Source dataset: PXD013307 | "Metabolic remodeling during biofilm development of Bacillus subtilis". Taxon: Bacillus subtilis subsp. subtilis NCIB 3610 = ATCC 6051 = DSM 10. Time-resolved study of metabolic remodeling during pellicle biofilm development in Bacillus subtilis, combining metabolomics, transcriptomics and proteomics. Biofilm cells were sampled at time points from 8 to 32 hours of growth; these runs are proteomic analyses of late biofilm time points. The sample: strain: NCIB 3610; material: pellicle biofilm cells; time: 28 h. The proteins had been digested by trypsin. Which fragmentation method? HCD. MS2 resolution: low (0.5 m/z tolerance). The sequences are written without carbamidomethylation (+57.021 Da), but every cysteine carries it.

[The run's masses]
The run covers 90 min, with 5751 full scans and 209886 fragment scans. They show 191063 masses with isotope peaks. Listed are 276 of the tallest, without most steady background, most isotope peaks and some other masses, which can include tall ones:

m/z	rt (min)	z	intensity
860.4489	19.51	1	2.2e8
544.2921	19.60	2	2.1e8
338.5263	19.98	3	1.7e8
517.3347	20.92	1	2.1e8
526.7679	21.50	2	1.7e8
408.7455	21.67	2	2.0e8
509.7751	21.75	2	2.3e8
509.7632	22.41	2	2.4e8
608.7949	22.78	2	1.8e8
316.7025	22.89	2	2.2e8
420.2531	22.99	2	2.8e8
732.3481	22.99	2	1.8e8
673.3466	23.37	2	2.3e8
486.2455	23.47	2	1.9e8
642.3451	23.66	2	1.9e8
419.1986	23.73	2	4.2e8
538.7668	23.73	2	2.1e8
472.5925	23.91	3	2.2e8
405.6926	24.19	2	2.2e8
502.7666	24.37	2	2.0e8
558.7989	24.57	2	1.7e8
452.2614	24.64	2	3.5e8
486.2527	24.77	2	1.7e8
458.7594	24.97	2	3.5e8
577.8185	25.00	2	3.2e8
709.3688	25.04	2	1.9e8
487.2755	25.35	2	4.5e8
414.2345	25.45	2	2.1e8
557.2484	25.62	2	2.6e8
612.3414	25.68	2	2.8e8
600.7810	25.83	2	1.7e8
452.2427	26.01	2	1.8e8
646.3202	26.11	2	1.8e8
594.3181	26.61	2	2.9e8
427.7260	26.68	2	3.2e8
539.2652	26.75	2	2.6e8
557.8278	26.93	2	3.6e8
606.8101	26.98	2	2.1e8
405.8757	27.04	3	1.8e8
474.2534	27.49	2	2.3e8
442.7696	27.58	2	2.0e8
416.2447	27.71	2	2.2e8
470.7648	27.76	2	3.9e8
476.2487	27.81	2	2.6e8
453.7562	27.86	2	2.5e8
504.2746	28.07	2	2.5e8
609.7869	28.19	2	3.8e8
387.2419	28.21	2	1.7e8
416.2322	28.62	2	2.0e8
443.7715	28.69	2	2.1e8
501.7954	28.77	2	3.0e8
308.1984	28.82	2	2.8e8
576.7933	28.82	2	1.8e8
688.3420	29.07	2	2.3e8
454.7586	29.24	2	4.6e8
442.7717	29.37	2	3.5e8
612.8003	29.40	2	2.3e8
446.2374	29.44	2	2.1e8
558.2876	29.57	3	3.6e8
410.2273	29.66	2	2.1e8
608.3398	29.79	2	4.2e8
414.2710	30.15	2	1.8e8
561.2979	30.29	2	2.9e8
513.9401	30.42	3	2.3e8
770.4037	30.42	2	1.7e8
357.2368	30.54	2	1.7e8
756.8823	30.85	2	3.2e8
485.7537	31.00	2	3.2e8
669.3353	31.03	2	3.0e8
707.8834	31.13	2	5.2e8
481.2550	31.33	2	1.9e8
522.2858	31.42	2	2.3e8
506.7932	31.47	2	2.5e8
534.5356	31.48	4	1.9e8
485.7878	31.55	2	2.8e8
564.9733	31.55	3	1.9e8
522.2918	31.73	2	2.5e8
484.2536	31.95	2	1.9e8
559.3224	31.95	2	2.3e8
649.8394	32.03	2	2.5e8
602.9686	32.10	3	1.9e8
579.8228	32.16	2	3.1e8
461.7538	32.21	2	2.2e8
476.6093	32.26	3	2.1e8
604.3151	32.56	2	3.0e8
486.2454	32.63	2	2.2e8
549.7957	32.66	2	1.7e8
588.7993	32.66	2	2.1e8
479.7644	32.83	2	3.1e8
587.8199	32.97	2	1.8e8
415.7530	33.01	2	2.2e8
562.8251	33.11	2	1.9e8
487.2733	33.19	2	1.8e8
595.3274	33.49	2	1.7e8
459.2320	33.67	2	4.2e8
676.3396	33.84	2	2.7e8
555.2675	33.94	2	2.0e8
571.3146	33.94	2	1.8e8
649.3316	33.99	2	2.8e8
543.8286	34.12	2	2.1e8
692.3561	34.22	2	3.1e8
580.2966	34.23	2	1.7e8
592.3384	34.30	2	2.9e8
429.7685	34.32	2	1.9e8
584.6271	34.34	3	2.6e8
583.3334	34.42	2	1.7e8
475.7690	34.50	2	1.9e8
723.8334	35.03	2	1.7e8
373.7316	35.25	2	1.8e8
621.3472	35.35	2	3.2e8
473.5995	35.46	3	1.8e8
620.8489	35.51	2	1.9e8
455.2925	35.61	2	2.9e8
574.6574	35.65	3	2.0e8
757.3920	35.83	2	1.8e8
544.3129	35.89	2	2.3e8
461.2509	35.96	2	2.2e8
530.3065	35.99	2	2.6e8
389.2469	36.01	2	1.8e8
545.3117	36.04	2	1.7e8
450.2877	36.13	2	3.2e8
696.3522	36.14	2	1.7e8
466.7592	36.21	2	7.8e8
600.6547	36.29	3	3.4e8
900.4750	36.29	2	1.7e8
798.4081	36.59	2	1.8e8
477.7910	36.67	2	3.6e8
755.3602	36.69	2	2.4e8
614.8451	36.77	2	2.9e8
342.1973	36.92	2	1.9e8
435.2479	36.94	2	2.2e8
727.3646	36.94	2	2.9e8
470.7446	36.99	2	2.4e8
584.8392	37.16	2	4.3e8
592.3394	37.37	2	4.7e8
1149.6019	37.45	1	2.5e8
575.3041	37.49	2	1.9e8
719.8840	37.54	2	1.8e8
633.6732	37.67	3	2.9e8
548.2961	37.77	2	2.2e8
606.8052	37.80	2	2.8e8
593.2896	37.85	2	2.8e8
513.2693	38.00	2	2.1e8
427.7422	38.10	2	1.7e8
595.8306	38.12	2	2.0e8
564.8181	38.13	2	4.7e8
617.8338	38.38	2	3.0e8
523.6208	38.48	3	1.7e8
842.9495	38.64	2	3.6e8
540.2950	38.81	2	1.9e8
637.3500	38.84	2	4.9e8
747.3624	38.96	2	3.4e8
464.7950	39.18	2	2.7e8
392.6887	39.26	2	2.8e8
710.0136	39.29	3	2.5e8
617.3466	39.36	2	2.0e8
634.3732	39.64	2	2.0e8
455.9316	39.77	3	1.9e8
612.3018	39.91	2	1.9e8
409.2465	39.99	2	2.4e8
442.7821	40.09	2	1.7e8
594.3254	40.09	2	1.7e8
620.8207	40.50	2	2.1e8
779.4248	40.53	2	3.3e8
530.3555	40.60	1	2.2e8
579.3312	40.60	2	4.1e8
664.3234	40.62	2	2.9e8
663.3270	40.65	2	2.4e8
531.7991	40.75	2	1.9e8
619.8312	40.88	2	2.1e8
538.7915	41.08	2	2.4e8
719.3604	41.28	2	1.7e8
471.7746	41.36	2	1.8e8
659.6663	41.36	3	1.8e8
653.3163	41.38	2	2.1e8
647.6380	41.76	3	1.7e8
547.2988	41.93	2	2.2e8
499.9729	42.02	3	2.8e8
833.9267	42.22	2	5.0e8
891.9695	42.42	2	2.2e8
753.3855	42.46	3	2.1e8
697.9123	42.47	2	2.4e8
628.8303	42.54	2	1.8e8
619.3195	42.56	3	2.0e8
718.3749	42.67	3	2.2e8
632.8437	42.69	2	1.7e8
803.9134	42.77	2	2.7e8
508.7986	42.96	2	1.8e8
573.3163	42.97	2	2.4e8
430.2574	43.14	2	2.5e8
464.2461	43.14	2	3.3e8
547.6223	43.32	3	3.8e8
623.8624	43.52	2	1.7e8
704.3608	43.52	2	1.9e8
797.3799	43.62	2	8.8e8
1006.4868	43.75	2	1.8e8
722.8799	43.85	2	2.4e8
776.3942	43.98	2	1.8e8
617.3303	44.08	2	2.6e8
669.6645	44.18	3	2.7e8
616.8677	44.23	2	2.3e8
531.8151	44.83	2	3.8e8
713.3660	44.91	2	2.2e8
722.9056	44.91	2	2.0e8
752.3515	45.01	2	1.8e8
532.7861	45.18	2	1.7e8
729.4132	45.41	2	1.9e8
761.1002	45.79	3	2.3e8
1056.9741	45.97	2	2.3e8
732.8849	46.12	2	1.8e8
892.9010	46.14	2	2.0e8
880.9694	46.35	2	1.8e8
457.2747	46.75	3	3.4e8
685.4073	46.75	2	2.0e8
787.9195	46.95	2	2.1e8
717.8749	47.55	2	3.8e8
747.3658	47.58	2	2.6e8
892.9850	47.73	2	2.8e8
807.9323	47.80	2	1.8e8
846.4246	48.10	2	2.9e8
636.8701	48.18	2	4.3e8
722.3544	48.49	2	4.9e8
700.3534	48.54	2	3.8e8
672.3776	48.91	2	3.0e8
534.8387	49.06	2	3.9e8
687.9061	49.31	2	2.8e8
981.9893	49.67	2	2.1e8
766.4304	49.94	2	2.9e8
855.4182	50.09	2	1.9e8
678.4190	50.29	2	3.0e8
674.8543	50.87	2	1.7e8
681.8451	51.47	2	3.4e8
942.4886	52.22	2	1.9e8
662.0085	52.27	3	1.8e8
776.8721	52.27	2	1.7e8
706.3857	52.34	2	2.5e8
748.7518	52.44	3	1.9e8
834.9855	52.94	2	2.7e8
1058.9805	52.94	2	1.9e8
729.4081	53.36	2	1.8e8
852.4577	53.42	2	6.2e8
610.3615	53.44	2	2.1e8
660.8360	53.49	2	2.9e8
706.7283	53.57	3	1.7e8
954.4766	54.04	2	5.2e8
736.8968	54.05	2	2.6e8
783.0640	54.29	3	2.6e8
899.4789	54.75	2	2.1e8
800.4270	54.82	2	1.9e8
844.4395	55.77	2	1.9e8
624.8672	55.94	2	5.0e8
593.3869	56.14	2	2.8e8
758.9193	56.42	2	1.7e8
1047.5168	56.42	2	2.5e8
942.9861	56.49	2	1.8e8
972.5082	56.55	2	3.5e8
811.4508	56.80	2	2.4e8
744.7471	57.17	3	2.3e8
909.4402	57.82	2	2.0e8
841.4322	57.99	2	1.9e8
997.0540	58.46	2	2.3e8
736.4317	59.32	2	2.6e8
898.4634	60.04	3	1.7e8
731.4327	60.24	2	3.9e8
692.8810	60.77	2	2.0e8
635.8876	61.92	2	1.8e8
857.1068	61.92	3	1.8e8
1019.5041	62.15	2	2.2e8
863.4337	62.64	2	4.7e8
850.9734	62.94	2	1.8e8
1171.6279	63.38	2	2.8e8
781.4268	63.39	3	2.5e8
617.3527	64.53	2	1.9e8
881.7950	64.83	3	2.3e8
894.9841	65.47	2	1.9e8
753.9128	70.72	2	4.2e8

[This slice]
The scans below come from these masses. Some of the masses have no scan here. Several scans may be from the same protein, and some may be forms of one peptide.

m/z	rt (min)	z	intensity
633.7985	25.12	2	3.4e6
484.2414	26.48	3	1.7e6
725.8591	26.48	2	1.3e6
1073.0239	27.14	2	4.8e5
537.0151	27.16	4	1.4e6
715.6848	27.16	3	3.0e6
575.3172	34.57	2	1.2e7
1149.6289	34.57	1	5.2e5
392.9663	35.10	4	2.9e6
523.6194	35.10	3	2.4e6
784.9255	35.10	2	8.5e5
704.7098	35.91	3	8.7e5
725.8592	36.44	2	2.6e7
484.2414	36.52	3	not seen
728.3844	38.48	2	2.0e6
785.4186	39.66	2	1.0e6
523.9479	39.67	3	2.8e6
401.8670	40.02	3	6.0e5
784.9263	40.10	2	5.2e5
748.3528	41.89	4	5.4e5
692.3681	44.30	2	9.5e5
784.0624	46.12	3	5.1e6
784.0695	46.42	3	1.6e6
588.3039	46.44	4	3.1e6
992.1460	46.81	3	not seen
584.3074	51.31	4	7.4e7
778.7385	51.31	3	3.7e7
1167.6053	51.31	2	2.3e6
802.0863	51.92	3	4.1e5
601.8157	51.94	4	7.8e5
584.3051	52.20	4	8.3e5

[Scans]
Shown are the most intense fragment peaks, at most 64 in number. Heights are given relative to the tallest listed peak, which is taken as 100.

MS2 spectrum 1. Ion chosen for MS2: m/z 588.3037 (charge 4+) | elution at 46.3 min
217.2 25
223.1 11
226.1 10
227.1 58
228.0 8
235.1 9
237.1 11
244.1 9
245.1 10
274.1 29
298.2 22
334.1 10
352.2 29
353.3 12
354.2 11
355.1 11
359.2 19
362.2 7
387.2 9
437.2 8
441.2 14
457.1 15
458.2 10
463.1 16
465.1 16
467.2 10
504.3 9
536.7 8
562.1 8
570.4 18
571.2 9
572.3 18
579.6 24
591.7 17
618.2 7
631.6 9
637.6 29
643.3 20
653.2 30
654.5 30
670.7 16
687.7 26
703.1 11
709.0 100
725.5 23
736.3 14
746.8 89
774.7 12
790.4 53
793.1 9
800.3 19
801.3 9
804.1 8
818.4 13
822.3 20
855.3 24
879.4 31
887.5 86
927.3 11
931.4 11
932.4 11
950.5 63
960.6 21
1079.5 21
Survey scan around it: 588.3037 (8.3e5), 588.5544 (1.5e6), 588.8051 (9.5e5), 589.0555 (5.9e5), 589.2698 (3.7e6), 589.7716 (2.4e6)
Labelled peaks: 653.2 [y(5)] | 800.3 [y(6)] | 774.7 [y(14) 2+] | 709.0 [y(19) 3+] | 746.8 [y(20) 3+] | 227.1 [b(2)] | 931.4 [b(9)] | 441.2 [y(3) or b(4)] | 801.3 [y(6) isotope]
Best candidate: LLDVHPQGAISFSGKFPDM[Oxidation]FK, almost certain

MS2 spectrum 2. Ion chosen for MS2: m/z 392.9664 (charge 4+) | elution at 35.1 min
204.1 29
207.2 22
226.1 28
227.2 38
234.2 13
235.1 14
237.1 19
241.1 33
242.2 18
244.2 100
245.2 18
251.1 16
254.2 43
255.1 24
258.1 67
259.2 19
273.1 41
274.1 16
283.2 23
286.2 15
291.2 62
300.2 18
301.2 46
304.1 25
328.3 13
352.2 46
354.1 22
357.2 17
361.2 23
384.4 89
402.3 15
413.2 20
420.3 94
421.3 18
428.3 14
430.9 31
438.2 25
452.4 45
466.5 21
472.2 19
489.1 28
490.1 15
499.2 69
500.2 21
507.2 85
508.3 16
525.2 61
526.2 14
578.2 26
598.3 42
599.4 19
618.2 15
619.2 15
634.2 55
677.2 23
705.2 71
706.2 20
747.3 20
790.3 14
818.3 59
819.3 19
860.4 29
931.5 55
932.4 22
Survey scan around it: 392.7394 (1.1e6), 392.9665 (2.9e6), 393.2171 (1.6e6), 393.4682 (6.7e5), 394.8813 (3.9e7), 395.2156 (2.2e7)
Labelled peaks: 204.1 [y(2)] | 291.2 [y(3)] | 438.2 [y(4)] | 525.2 [y(5)] | 227.2 [b(2)] | 578.2 [b(5)] | 402.3 [b(7) 2+] | 860.4 [b(8)] | 430.9 [b(8) 2+] | 931.5 [b(9)] | 466.5 [b(9) 2+] | 526.2 [y(5) isotope] | 932.4 [b(9) isotope]
Best candidate: LLDVHPQGAISFSGK, almost certain

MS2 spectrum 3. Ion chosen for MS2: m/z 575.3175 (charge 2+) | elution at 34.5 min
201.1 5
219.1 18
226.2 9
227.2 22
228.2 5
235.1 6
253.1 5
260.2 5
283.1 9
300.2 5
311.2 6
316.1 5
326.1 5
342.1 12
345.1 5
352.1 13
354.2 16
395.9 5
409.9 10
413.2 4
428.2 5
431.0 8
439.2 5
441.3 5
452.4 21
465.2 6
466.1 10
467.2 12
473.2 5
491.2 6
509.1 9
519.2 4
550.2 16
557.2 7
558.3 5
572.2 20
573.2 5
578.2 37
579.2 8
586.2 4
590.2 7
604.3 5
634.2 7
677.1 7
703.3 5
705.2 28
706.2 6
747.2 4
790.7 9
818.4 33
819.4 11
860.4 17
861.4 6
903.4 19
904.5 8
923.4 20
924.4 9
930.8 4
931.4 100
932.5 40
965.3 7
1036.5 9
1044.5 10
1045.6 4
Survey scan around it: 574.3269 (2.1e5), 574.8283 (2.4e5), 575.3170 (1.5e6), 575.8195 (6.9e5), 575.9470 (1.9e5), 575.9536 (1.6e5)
Against scan 2, this peptide measures about 419.22 Da lighter. The peaks in common include scan 2's b(2), b(5), b(8), b(9) and b(9) 2+.
Labelled peaks: 219.1 [y(2)] | 572.2 [y(6)] | 923.4 [y(9)] | 1036.5 [y(10)] | 227.2 [b(2)] | 342.1 [b(3)] | 441.3 [b(4)] | 578.2 [b(5)] | 860.4 [b(8)] | 931.4 [b(9)] | 466.1 [b(9) 2+] | 1044.5 [b(10)] | 201.1 [y(2)-H2O] | 413.2 [a(4)] | 550.2 [a(5)] | 903.4 [a(9)] | 573.2 [y(6) isotope] | 579.2 [b(5) isotope] | 861.4 [b(8) isotope] | 924.4 [y(9) isotope] | 932.5 [b(9) isotope] | 1045.6 [b(10) isotope]
Best candidate: LLDVHPQGAIS, almost certain

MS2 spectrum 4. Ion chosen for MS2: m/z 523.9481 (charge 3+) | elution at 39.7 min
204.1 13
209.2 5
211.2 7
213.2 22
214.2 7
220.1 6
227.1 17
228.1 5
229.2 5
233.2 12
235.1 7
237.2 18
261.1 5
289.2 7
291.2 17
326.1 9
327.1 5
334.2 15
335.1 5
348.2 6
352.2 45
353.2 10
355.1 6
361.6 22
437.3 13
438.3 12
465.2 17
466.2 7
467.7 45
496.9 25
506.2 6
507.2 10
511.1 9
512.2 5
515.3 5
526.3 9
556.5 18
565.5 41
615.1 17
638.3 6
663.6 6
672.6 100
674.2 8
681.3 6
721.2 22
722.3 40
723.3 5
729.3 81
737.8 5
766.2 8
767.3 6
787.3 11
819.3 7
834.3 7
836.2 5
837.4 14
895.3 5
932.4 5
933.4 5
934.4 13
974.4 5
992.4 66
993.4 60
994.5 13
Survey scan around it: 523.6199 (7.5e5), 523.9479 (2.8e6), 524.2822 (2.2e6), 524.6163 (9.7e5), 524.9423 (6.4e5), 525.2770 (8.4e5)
Against scan 2, the neutral mass is about 0.99 Da heavier. Recurring here: scan 2's b(2), y(2), y(3) and y(4).
Labelled peaks: 204.1 [y(2)] | 291.2 [y(3)] | 438.3 [y(4)] | 638.3 [y(6)] | 355.1 [y(7) 2+] | 766.2 [y(8)] | 895.3 [y(9)] | 992.4 [y(10)] | 496.9 [y(10) 2+] | 565.5 [y(11) 2+] | 615.1 [y(12) 2+] | 672.6 [y(13) 2+] | 729.3 [y(14) 2+] | 227.1 [b(2)] | 932.4 [b(9)] | 507.2 [y(5)-H2O] | 556.5 [y(11)-H2O 2+] | 209.2 [b(2)-H2O]
Best candidate: LLDVHPQ[Deamidated]GAISFSGK, highly likely

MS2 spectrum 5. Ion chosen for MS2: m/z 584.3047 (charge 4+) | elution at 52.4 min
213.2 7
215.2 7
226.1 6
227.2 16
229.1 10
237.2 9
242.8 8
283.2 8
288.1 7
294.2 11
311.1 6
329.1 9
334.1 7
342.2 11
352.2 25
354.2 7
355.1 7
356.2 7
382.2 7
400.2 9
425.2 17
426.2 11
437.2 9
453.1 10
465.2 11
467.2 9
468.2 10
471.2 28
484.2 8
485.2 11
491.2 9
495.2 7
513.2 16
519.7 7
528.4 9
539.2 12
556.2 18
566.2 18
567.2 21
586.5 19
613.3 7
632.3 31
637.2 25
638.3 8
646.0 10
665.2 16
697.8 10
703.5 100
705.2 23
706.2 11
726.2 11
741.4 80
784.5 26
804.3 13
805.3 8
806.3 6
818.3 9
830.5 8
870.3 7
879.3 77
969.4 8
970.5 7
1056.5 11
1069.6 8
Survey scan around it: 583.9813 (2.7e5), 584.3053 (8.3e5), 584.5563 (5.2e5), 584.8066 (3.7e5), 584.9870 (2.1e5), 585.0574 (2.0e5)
Against scan 1, this peptide measures about 16.00 Da lighter. Recurring here: scan 1's b(2). Shifted by that mass, divided by the ion's charge: scan 1's y(5) to 637.2, y(6) to 784.5, y(20) 3+ to 741.4.
Labelled peaks: 294.2 [y(2)] | 425.2 [y(3)] | 213.2 [y(3) 2+] | 637.2 [y(5)] | 784.5 [y(6)] | 969.4 [y(8)] | 1056.5 [y(9)] | 646.0 [y(11) 2+] | 830.5 [y(15) 2+] | 879.3 [y(16) 2+] | 586.5 [y(16) 3+] | 632.3 [y(17) 3+] | 665.2 [y(18) 3+] | 741.4 [y(20) 3+] | 227.2 [b(2)] | 342.2 [b(3)] | 566.2 [b(11) 2+] | 638.3 [y(5) isotope]
Best candidate: LLDVHPQGAISFSGKFPDMFK, almost certain

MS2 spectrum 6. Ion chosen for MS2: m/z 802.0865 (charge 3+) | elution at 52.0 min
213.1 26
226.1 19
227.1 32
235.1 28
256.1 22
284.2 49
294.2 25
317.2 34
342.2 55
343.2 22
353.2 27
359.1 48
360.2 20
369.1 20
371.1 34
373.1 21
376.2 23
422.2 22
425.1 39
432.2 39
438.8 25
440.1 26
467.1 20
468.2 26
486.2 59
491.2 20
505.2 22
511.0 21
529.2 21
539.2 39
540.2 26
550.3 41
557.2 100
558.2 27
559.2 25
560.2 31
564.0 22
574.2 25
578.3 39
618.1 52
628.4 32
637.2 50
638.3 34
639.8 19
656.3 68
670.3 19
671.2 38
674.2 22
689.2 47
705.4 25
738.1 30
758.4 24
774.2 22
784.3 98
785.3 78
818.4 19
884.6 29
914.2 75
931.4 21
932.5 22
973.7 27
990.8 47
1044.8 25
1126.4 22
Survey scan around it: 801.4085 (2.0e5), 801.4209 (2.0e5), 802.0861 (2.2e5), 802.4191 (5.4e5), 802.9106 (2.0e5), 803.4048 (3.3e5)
Against scan 5, the neutral mass is about 70.05 Da heavier. The peaks in common include scan 5's b(2), b(3), y(2), y(3), y(3) 2+, y(5) and y(6). Moved by the same mass, divided by the ion's charge: that scan's y(9) to 1126.4, y(16) 2+ to 914.2.
Labelled peaks: 294.2 [y(2)] | 425.1 [y(3)] | 213.1 [y(3) 2+] | 540.2 [y(4)] | 637.2 [y(5)] | 784.3 [y(6)] | 1126.4 [y(9)] | 564.0 [y(9) 2+] | 914.2 [y(16) 2+] | 227.1 [b(2)] | 342.2 [b(3)] | 578.3 [b(5)] | 931.4 [b(9)] | 639.8 [b(12) 2+] | 884.6 [b(16) 2+] | 990.8 [b(18) 2+] | 560.2 [b(5)-H2O]
Best candidate: LLDVHPQGAISFSGK[Butyryl]FPDMFK, highly likely

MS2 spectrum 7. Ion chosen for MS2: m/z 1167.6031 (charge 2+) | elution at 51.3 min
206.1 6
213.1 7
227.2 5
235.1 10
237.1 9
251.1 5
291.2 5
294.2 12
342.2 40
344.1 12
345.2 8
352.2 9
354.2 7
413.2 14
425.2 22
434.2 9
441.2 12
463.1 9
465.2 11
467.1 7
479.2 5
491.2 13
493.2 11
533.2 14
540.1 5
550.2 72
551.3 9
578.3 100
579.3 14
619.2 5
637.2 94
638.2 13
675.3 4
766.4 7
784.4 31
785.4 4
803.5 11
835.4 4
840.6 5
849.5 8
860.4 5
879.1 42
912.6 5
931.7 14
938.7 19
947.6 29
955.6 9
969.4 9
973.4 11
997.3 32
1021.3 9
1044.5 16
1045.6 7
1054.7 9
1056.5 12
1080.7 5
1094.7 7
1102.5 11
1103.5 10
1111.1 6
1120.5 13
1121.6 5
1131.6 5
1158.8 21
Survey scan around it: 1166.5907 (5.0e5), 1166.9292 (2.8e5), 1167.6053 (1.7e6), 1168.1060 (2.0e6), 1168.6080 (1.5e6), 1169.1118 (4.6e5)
The same neutral mass as scan 5, in a different charge state. The peaks in common include scan 5's b(3), y(2), y(3), y(5), y(6), y(8), y(9) and y(16) 2+.
Labelled peaks: 294.2 [y(2)] | 425.2 [y(3)] | 540.1 [y(4)] | 637.2 [y(5)] | 784.4 [y(6)] | 912.6 [y(7)] | 969.4 [y(8)] | 1056.5 [y(9)] | 879.1 [y(16) 2+] | 947.6 [y(17) 2+] | 997.3 [y(18) 2+] | 1054.7 [y(19) 2+] | 1111.1 [y(20) 2+] | 227.2 [b(2)] | 342.2 [b(3)] | 441.2 [b(4)] | 578.3 [b(5)] | 675.3 [b(6)] | 803.5 [b(7)] | 860.4 [b(8)] | 1044.5 [b(10)] | 1131.6 [b(11)] | 849.5 [b(16) 2+] | 955.6 [b(18) 2+] | 619.2 [y(5)-H2O] | 413.2 [a(4)] | 550.2 [a(5)] | 1158.8 [p-H2O 2+] | 579.3 [b(5) isotope] | 638.2 [y(5) isotope] | 1045.6 [b(10) isotope]
Best candidate: LLDVHPQGAISFSGKFPDMFK, almost certain

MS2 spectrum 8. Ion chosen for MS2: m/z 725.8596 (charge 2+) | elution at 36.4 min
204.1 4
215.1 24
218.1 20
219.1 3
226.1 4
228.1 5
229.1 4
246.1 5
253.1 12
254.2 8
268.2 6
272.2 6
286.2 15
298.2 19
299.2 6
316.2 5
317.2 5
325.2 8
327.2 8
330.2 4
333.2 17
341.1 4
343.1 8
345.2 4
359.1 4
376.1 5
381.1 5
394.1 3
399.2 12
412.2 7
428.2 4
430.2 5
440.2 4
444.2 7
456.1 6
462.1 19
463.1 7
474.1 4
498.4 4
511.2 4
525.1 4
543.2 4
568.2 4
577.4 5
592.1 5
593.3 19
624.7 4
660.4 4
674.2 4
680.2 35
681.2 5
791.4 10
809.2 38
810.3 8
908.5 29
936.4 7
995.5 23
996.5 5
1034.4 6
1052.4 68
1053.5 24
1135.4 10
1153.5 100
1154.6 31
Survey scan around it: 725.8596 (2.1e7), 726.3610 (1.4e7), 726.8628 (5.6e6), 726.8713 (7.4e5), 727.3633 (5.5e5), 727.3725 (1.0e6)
Labelled peaks: 218.1 [y(2)] | 333.2 [y(3)] | 462.1 [y(4)] | 593.3 [y(5)] | 680.2 [y(6)] | 809.2 [y(7)] | 908.5 [y(8)] | 995.5 [y(9)] | 498.4 [y(9) 2+] | 1052.4 [y(10)] | 1153.5 [y(11)] | 577.4 [y(11) 2+] | 298.2 [b(3)] | 399.2 [b(4)] | 456.1 [b(5)] | 543.2 [b(6)] | 316.2 [y(3)-NH3] | 444.2 [y(4)-H2O] | 791.4 [y(7)-H2O] | 1034.4 [y(10)-H2O] | 1135.4 [y(11)-H2O] | 381.1 [b(4)-H2O] | 428.2 [a(5)] | 463.1 [y(4) isotope] | 681.2 [y(6) isotope] | 810.3 [y(7) isotope] | 996.5 [y(9) isotope] | 1053.5 [y(10) isotope] | 1154.6 [y(11) isotope]
Best candidate: IAITGSVESMEDAK, almost certain

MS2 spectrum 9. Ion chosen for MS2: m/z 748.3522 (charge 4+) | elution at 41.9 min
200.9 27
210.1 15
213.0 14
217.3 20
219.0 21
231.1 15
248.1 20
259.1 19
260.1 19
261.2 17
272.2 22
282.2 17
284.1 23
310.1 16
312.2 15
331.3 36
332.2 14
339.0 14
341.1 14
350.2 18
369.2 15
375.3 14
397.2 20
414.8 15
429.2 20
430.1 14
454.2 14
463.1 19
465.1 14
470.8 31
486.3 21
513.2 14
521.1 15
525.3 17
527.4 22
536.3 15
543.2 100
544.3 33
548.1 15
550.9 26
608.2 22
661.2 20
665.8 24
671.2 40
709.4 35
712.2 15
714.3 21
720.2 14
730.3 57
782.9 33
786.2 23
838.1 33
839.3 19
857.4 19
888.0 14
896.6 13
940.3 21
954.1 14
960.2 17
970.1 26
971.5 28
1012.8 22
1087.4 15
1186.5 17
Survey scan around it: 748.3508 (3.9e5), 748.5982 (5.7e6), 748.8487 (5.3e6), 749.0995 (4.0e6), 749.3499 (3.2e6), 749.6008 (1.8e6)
Labelled peaks: 260.1 [y(2)] | 331.3 [y(3)] | 543.2 [y(5)] | 272.2 [y(5) 2+] | 671.2 [y(6)] | 857.4 [y(8)] | 971.5 [y(9)] | 486.3 [y(9) 2+] | 550.9 [y(10) 2+] | 730.3 [y(19) 3+] | 200.9 [b(2)] | 940.3 [b(8)] | 470.8 [b(8) 2+] | 527.4 [b(9) 2+] | 714.3 [b(12) 2+] | 429.2 [y(8) 2+ or y(4)-NH3] | 786.2 [y(7) or b(7)-NH3] | 544.3 [y(5) isotope]
Best candidate: LSEM[Oxidation]NPDHIFVQFSDNENADKPDALK, almost certain

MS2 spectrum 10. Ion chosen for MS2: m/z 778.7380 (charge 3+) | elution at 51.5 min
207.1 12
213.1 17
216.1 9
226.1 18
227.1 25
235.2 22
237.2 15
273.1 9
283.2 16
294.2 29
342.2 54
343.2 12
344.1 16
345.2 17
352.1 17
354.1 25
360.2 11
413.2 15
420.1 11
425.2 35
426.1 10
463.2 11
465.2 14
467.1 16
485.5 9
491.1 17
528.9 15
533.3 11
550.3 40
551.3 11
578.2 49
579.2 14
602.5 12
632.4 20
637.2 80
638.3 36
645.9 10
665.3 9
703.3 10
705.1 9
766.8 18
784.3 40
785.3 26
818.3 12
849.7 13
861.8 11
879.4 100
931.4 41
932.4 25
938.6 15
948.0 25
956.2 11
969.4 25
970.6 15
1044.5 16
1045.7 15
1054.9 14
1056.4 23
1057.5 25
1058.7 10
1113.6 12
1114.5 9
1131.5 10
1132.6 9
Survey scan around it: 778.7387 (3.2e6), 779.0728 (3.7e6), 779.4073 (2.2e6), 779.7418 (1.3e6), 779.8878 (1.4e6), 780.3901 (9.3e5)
Same neutral mass as scan 7, at another charge and at about the same time. The peaks in common include scan 7's b(11), y(2), y(3), y(5), y(6), y(8), y(9) and y(16) 2+.
Labelled peaks: 294.2 [y(2)] | 425.2 [y(3)] | 213.1 [y(3) 2+] | 637.2 [y(5)] | 784.3 [y(6)] | 969.4 [y(8)] | 1056.4 [y(9)] | 528.9 [y(9) 2+] | 602.5 [y(10) 2+] | 645.9 [y(11) 2+] | 879.4 [y(16) 2+] | 227.1 [b(2)] | 342.2 [b(3)] | 578.2 [b(5)] | 931.4 [b(9)] | 1044.5 [b(10)] | 1131.5 [b(11)] | 1113.6 [b(11)-H2O] | 413.2 [a(4)] | 550.3 [a(5)] | 766.8 [y(14) 2+ or b(15)-H2O 2+] | 426.1 [y(3) isotope] | 579.2 [b(5) isotope] | 638.3 [y(5) isotope] | 785.3 [y(6) isotope] | 932.4 [b(9) isotope] | 1114.5 [b(11)-H2O isotope]
Best candidate: LLDVHPQGAISFSGKFPDMFK, almost certain

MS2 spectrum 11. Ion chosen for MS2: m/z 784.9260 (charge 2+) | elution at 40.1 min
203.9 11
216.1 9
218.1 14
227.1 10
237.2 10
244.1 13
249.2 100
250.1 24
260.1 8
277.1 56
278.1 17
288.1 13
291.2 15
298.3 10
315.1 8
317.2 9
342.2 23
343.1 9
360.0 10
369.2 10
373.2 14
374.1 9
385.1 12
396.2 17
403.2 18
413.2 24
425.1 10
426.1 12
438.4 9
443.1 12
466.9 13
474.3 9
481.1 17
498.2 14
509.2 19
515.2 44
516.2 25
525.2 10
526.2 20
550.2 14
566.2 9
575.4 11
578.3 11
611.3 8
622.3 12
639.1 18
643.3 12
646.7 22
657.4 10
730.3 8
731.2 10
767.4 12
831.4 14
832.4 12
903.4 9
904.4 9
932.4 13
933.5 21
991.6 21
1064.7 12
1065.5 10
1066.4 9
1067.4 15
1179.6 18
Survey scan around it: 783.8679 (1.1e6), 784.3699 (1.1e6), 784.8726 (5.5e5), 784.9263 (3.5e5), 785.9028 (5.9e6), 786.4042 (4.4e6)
The same neutral mass as scan 2, at another charge, but 5 min later. The peaks in common include that scan's b(2), b(5), y(3), y(4) and y(5).
Labelled peaks: 291.2 [y(3)] | 438.4 [y(4)] | 525.2 [y(5)] | 991.6 [y(10)] | 227.1 [b(2)] | 342.2 [b(3)] | 578.3 [b(5)] | 657.4 [b(6)-H2O] | 413.2 [a(4)]
Best candidate: LLDVHPQGAISFSGK, highly likely

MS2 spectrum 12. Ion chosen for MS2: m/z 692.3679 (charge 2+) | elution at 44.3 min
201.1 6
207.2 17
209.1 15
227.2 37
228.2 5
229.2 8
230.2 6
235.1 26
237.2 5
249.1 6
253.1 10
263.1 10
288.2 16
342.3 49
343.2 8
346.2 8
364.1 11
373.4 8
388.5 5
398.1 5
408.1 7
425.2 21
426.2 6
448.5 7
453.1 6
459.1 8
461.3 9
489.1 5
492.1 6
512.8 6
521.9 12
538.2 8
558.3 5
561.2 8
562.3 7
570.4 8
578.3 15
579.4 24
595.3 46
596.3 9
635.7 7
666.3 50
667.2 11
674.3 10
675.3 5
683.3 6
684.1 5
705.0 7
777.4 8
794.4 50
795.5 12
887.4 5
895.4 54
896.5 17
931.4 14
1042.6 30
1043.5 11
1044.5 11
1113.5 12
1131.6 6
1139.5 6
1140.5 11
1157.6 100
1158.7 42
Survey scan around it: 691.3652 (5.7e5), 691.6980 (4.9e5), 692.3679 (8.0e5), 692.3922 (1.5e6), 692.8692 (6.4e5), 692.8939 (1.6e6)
Compared with scan 2, this peptide measures about 185.12 Da lighter. Shared peaks include scan 2's b(2), b(5) and b(9). Shifted by that mass: scan 2's y(4) to 253.1 (y(2) here).
Labelled peaks: 253.1 [y(2)] | 453.1 [y(4)] | 1042.6 [y(10)] | 521.9 [y(10) 2+] | 1157.6 [y(11)] | 579.4 [y(11) 2+] | 227.2 [b(2)] | 342.3 [b(3)] | 578.3 [b(5)] | 931.4 [b(9)] | 1044.5 [b(10)] | 1131.6 [b(11)] | 235.1 [y(2)-H2O] | 512.8 [y(10)-H2O 2+] | 1139.5 [y(11)-H2O] | 1140.5 [y(11)-NH3] | 570.4 [y(11)-H2O 2+] | 209.1 [b(2)-H2O] | 683.3 [p-H2O 2+] | 1043.5 [y(10) isotope] | 1158.7 [y(11) isotope]
Best candidate: LLDVHPQGAISFS, almost certain

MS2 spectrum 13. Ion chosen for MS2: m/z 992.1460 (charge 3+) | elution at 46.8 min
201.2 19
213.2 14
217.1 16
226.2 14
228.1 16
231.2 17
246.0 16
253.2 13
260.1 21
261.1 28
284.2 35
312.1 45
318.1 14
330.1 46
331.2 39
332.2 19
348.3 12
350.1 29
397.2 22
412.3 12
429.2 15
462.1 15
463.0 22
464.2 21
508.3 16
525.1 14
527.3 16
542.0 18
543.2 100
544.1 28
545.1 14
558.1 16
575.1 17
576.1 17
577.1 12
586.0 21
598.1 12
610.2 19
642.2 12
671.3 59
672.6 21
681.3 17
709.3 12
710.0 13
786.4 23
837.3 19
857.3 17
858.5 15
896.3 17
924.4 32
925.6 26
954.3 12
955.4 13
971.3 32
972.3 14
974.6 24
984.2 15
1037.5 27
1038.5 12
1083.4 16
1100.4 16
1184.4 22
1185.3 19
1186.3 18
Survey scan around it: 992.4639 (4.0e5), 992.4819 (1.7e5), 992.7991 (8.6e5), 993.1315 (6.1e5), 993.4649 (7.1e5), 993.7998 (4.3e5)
Compared with scan 9, the neutral mass is about 15.96 Da lighter. The peaks in common include that scan's y(2), y(3), y(5), y(6) and y(9). Shifted by that mass: scan 9's b(8) to 924.4.
Labelled peaks: 260.1 [y(2)] | 331.2 [y(3)] | 543.2 [y(5)] | 671.3 [y(6)] | 786.4 [y(7)] | 971.3 [y(9)] | 1100.4 [y(10)] | 709.3 [y(13) 2+] | 330.1 [b(3)] | 924.4 [b(8)] | 1037.5 [b(9)] | 1184.4 [b(10)] | 642.2 [b(11) 2+] | 1083.4 [y(10)-NH3] | 312.1 [b(3)-H2O] | 429.2 [y(4)-NH3 or y(8) 2+] | 544.1 [y(5) isotope] | 972.3 [y(9) isotope] | 1038.5 [b(9) isotope] | 1185.3 [b(10) isotope]
Best candidate: LSEMNPDHIFVQFSDNENADKPDALK, highly likely

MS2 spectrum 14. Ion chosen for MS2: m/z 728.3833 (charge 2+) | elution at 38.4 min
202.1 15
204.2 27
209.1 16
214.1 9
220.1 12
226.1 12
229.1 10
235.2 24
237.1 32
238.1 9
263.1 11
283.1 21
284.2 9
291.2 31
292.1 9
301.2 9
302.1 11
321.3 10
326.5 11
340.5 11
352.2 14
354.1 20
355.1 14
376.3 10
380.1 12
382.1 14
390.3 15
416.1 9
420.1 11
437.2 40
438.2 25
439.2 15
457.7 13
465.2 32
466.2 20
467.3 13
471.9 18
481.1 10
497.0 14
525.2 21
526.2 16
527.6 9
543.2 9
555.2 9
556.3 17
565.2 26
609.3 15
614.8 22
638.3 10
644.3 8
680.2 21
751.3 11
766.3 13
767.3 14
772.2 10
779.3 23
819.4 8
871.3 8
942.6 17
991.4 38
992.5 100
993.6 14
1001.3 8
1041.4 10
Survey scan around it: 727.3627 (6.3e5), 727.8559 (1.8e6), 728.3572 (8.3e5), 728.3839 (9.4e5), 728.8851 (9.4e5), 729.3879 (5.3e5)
Against scan 2, the neutral mass is about 113.08 Da lighter. Shared peaks include that scan's y(2), y(3) and y(5). Moved by the same mass: that scan's b(5) to 465.2 (b(4) here).
Labelled peaks: 204.2 [y(2)] | 291.2 [y(3)] | 525.2 [y(5)] | 638.3 [y(6)] | 766.3 [y(8)] | 991.4 [y(10)] | 229.1 [b(2)] | 465.2 [b(4)] | 1001.3 [b(10)-NH3] | 437.2 [a(4)]
Best candidate: LDVHPQGAISFSGK, almost certain

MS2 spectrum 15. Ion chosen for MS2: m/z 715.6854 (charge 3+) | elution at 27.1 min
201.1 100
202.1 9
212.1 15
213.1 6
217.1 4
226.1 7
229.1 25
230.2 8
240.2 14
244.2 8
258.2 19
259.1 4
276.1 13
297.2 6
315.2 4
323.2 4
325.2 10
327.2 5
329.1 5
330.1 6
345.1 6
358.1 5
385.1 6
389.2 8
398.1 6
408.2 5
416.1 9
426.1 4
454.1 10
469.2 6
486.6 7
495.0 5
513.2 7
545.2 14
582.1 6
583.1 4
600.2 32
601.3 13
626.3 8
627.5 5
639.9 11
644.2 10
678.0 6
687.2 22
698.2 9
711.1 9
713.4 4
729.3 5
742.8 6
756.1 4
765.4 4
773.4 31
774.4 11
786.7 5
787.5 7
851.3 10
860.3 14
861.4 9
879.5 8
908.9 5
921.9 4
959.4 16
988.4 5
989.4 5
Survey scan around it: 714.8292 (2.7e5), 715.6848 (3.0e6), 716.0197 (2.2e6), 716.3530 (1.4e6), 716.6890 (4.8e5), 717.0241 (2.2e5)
Labelled peaks: 276.1 [y(2)] | 389.2 [y(3)] | 600.2 [y(5)] | 729.3 [y(6)] | 860.3 [y(7)] | 988.4 [y(8)] | 687.2 [y(12) 2+] | 786.7 [y(14) 2+] | 851.3 [y(15) 2+] | 959.4 [y(17) 2+] | 639.9 [y(17) 3+] | 229.1 [b(2)] | 330.1 [b(3)] | 644.2 [b(6)] | 258.2 [y(2)-H2O] | 626.3 [b(6)-H2O] | 201.1 [a(2)] | 545.2 [a(5)] | 773.4 [b(14) 2+ or b(7)] | 601.3 [y(5) isotope] | 861.4 [y(7) isotope]
Best candidate: DITDKAEPTGEKMEPNIEK, almost certain

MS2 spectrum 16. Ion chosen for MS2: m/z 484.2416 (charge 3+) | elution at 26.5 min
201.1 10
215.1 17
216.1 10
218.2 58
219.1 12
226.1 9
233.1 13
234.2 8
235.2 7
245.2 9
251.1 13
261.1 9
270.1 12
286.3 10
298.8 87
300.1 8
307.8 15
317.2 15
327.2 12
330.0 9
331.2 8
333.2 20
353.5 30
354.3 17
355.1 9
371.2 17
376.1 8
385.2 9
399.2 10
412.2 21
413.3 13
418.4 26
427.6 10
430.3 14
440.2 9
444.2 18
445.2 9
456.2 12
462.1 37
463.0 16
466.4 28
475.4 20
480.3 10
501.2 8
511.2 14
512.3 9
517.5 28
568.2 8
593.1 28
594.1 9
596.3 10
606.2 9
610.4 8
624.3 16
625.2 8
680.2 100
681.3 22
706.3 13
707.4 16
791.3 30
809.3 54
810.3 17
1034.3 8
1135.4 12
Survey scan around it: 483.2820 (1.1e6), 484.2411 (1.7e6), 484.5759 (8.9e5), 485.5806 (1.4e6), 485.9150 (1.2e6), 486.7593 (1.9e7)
The same neutral mass as scan 8, in a different charge state, but 10 min earlier. Recurring here: scan 8's b(4), b(5), y(2), y(3), y(4), y(5), y(6) and y(7).
Labelled peaks: 218.2 [y(2)] | 333.2 [y(3)] | 462.1 [y(4)] | 593.1 [y(5)] | 680.2 [y(6)] | 809.3 [y(7)] | 399.2 [b(4)] | 456.2 [b(5)] | 201.1 [y(2)-NH3] | 444.2 [y(4)-H2O] | 1034.3 [y(10)-H2O] | 568.2 [y(11)-H2O 2+] | 270.1 [a(3)] | 463.0 [y(4) isotope] | 594.1 [y(5) isotope] | 681.3 [y(6) isotope] | 810.3 [y(7) isotope]
Best candidate: IAITGSVESMEDAK, almost certain

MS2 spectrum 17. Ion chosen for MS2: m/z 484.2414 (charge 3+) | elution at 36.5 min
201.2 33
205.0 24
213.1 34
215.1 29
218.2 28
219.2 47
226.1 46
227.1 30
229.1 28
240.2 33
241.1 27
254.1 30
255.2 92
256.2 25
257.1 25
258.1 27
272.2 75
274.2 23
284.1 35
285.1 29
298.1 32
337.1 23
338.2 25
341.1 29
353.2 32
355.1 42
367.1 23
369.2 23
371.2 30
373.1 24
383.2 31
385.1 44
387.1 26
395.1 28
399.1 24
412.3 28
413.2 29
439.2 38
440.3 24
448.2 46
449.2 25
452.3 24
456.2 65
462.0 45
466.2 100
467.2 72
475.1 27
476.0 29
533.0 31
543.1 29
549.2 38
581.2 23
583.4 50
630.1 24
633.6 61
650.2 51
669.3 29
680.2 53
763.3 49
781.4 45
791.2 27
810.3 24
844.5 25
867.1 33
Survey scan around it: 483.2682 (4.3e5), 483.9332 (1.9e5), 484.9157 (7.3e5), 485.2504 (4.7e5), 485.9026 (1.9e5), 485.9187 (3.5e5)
Same precursor as scan 16, but 10 min later. Shared peaks include scan 16's b(4), b(5), y(2), y(4) and y(6).
Labelled peaks: 218.2 [y(2)] | 462.0 [y(4)] | 680.2 [y(6)] | 633.6 [y(12) 2+] | 669.3 [y(13) 2+] | 298.1 [b(3)] | 399.1 [b(4)] | 456.2 [b(5)] | 543.1 [b(6)]
Best candidate: IAITGSVESMEDAK, highly likely

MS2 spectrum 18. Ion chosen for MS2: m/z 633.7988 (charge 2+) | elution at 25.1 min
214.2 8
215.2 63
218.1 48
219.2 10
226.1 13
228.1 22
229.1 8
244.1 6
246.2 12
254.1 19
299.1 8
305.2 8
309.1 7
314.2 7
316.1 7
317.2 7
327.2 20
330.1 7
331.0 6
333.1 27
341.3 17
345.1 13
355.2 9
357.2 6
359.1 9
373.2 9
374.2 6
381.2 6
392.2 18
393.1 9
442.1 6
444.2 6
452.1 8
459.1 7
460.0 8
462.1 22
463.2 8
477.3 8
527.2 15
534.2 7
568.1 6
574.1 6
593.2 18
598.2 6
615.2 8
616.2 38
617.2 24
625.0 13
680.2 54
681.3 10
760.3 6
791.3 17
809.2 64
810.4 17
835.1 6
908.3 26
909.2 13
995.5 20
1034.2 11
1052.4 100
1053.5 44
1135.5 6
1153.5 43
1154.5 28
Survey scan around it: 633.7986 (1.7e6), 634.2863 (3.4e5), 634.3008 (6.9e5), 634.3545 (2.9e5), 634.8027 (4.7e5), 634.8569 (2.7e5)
Against scan 17, this peptide measures about 184.12 Da lighter. Recurring here: scan 17's y(2), y(4) and y(6). Shifted by that mass: that scan's b(4) to 215.2 (b(2) here), b(6) to 359.1 (b(4) here).
Labelled peaks: 218.1 [y(2)] | 333.1 [y(3)] | 462.1 [y(4)] | 593.2 [y(5)] | 680.2 [y(6)] | 809.2 [y(7)] | 908.3 [y(8)] | 995.5 [y(9)] | 1052.4 [y(10)] | 527.2 [y(10) 2+] | 1153.5 [y(11)] | 215.2 [b(2)] | 359.1 [b(4)] | 316.1 [y(3)-NH3] | 444.2 [y(4)-H2O] | 791.3 [y(7)-H2O] | 1135.5 [y(11)-H2O] | 254.1 [b(3)-H2O] | 244.1 [a(3)] | 625.0 [p-H2O 2+] | 463.2 [y(4) isotope] | 681.3 [y(6) isotope] | 909.2 [y(8) isotope] | 1053.5 [y(10) isotope] | 1154.5 [y(11) isotope]
Best candidate: ITGSVESMEDAK, almost certain

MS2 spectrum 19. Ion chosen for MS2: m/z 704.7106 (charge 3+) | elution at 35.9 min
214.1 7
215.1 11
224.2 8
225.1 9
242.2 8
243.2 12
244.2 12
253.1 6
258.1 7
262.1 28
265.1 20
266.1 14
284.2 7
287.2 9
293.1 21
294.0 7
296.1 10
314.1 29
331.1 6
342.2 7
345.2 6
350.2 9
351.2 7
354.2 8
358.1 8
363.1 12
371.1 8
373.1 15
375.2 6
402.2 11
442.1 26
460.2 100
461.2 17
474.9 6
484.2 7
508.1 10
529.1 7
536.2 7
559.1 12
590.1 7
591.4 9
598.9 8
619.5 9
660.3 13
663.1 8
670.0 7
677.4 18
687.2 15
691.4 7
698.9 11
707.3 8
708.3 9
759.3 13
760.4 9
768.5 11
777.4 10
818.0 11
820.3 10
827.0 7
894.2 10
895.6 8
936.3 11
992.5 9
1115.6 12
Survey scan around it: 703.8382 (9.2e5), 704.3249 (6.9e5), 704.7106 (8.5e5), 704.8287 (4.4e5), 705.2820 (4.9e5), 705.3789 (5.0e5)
Labelled peaks: 262.1 [y(2)] | 363.1 [y(3)] | 460.2 [y(4)] | 660.3 [y(6)] | 759.3 [y(7)] | 992.5 [y(16) 2+] | 242.2 [b(2)] | 371.1 [b(3)] | 677.4 [b(10) 2+] | 777.4 [b(12) 2+] | 827.0 [b(13) 2+] | 345.2 [y(3)-H2O] | 442.1 [y(4)-H2O] | 224.2 [b(2)-H2O] | 225.1 [b(2)-NH3] | 354.2 [b(3)-NH3] | 768.5 [b(12)-H2O 2+] | 818.0 [b(13)-H2O 2+] | 214.1 [a(2)] | 698.9 [p-H2O 3+] | 461.2 [y(4) isotope]
Best candidate: KIEYLDK[Butyryl]TYEVTVPTDK, more likely than not

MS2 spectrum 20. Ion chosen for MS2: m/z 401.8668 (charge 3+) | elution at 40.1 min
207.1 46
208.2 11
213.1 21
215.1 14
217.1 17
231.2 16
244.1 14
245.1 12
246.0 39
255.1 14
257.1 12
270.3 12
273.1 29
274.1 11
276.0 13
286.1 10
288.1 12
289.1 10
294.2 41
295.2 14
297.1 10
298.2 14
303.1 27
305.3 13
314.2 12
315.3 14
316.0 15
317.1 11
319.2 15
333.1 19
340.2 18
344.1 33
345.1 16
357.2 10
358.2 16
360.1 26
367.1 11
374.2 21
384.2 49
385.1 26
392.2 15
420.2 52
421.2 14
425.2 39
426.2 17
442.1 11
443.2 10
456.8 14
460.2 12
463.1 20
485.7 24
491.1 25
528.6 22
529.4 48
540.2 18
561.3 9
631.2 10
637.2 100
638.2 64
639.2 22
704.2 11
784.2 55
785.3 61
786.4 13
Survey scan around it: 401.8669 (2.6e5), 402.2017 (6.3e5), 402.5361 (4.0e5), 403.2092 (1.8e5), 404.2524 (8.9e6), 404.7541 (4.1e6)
Relative to scan 5, this peptide measures about 1130.61 Da lighter. Shared peaks include that scan's y(2), y(3), y(5) and y(6).
Labelled peaks: 294.2 [y(2)] | 425.2 [y(3)] | 540.2 [y(4)] | 637.2 [y(5)] | 319.2 [y(5) 2+] | 784.2 [y(6)] | 456.8 [y(7) 2+] | 420.2 [b(4)] | 529.4 [b(9) 2+] | 207.1 [a(2)] | 421.2 [b(4) isotope]
Best candidate: FSGKFPDMFK, almost certain

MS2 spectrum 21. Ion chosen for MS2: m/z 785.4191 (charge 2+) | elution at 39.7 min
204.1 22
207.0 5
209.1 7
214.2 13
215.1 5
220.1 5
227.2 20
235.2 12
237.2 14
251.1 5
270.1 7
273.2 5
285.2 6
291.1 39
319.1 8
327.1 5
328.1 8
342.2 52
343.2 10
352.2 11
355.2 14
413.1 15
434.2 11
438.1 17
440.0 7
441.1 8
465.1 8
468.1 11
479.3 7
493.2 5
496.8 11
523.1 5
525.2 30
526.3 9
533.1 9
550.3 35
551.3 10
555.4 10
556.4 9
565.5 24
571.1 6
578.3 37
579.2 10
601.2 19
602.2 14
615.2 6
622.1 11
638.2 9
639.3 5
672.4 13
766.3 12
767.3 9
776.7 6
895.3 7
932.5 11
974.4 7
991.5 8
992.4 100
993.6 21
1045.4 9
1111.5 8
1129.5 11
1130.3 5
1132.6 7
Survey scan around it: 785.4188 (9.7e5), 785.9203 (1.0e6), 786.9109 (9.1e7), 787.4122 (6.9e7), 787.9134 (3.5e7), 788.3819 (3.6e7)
Same neutral mass as scan 4, at another charge and at about the same time. The peaks in common include scan 4's y(6), y(7) 2+, y(8), y(9), y(10), y(10) 2+, y(11) 2+ and y(13) 2+.
Labelled peaks: 204.1 [y(2)] | 291.1 [y(3)] | 438.1 [y(4)] | 525.2 [y(5)] | 638.2 [y(6)] | 355.2 [y(7) 2+] | 766.3 [y(8)] | 895.3 [y(9)] | 992.4 [y(10)] | 496.8 [y(10) 2+] | 1129.5 [y(11)] | 565.5 [y(11) 2+] | 672.4 [y(13) 2+] | 227.2 [b(2)] | 342.2 [b(3)] | 441.1 [b(4)] | 578.3 [b(5)] | 932.5 [b(9)] | 1045.4 [b(10)] | 1132.6 [b(11)] | 273.2 [y(3)-H2O] | 974.4 [y(10)-H2O] | 1111.5 [y(11)-H2O] | 209.1 [b(2)-H2O] | 413.1 [a(4)] | 550.3 [a(5)] | 526.3 [y(5) isotope] | 579.2 [b(5) isotope] | 993.6 [y(10) isotope]
Best candidate: LLDVHPQ[Deamidated]GAISFSGK, highly likely

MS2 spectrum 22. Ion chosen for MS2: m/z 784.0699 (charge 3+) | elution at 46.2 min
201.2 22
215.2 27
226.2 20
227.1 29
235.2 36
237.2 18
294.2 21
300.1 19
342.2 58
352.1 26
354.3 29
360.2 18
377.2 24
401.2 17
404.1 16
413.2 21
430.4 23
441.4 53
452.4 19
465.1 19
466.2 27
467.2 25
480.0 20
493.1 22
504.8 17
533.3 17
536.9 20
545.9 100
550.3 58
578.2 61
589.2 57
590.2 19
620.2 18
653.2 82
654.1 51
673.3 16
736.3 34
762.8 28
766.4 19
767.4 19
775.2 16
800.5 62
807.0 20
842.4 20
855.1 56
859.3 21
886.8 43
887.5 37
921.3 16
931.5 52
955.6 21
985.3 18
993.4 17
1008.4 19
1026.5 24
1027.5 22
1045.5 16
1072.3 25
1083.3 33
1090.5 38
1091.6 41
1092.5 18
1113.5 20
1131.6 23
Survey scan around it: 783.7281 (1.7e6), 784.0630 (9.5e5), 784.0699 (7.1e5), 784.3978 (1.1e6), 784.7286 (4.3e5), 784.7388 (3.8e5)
The same neutral mass as scan 1, in a different charge state and at about the same time. The peaks in common include scan 1's b(2), b(9), y(5) and y(6).
Labelled peaks: 294.2 [y(2)] | 653.2 [y(5)] | 800.5 [y(6)] | 985.3 [y(8)] | 1072.3 [y(9)] | 536.9 [y(9) 2+] | 886.8 [y(16) 2+] | 227.1 [b(2)] | 342.2 [b(3)] | 578.2 [b(5)] | 931.5 [b(9)] | 466.2 [b(9) 2+] | 1131.6 [b(11)] | 842.4 [b(8)-H2O] | 1026.5 [b(10)-H2O] | 1113.5 [b(11)-H2O] | 413.2 [a(4)] | 441.4 [y(3) or b(4)] | 955.6 [y(17) 2+ or b(18) 2+]
Best candidate: LLDVHPQGAISFSGKFPDM[Oxidation]FK, almost certain

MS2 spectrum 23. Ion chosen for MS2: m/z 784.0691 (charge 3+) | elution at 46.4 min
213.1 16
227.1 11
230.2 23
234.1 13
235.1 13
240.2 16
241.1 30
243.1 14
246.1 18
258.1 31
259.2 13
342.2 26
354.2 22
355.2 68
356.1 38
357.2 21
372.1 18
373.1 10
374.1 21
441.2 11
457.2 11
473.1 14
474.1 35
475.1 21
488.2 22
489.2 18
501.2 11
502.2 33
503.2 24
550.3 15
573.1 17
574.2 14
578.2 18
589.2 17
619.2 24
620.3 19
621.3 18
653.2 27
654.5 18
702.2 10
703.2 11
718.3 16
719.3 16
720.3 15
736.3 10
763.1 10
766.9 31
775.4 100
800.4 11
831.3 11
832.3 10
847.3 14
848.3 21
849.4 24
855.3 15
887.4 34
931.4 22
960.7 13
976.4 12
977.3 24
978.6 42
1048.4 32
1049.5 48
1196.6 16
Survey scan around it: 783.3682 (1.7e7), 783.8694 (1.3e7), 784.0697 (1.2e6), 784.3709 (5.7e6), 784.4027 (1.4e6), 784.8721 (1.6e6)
The same neutral mass as scan 1, in a different charge state and at about the same time. The peaks in common include scan 1's b(2), b(9), y(5) and y(6).
Labelled peaks: 653.2 [y(5)] | 800.4 [y(6)] | 474.1 [y(12) 3+] | 887.4 [y(16) 2+] | 227.1 [b(2)] | 342.2 [b(3)] | 578.2 [b(5)] | 931.4 [b(9)] | 849.4 [b(16) 2+] | 766.9 [b(15)-H2O 2+] | 550.3 [a(5)] | 441.2 [y(3) or b(4)]
Best candidate: LLDVHPQGAISFSGKFPDM[Oxidation]FK, highly likely

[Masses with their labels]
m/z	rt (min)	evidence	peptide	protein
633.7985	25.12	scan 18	ITGSVESMEDAK	feuA
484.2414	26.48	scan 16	IAITGSVESMEDAK	feuA
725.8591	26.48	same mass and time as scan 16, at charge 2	IAITGSVESMEDAK	feuA
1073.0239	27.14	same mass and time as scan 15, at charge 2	DITDKAEPTGEKMEPNIEK	feuA
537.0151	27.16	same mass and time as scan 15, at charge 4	DITDKAEPTGEKMEPNIEK	feuA
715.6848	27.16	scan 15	DITDKAEPTGEKMEPNIEK	feuA
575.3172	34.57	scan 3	LLDVHPQGAIS	feuA
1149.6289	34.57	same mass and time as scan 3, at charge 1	LLDVHPQGAIS	feuA
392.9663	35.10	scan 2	LLDVHPQGAISFSGK	feuA
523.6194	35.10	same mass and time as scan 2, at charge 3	LLDVHPQGAISFSGK	feuA
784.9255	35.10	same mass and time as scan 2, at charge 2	LLDVHPQGAISFSGK	feuA
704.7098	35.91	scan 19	KIEYLDK[Butyryl]TYEVTVPTDK (uncertain)	feuA, if the peptide is right
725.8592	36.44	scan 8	IAITGSVESMEDAK	feuA
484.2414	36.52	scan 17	IAITGSVESMEDAK	feuA
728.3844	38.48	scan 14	LDVHPQGAISFSGK	feuA
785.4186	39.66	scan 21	LLDVHPQ[Deamidated]GAISFSGK	feuA
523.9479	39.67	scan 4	LLDVHPQ[Deamidated]GAISFSGK	feuA
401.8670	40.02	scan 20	FSGKFPDMFK	feuA
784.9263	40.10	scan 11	LLDVHPQGAISFSGK	feuA
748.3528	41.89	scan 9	LSEM[Oxidation]NPDHIFVQFSDNENADKPDALK	a variant or close relative of feuA
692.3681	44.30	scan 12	LLDVHPQGAISFS	feuA
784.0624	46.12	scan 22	LLDVHPQGAISFSGKFPDM[Oxidation]FK	feuA
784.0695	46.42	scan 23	LLDVHPQGAISFSGKFPDM[Oxidation]FK	feuA
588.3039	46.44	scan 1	LLDVHPQGAISFSGKFPDM[Oxidation]FK	feuA
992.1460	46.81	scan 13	LSEMNPDHIFVQFSDNENADKPDALK	a variant or close relative of feuA
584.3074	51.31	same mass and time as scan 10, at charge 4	LLDVHPQGAISFSGKFPDMFK	feuA
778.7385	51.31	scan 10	LLDVHPQGAISFSGKFPDMFK	feuA
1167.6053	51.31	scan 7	LLDVHPQGAISFSGKFPDMFK	feuA
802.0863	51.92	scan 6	LLDVHPQGAISFSGK[Butyryl]FPDMFK	feuA
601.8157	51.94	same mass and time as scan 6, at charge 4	LLDVHPQGAISFSGK[Butyryl]FPDMFK	feuA
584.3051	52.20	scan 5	LLDVHPQGAISFSGKFPDMFK	feuA

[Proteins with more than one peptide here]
- Scans 1, 2, 3, 4, 5, 6, 7, 8, 9, 10, 11, 12, 13, 14, 15, 16, 17, 18, 20, 21, 22 and 23: 10 peptides of Iron-uptake system-binding protein (feuA, P40409) or of its close relatives. Scan 19 may belong here too.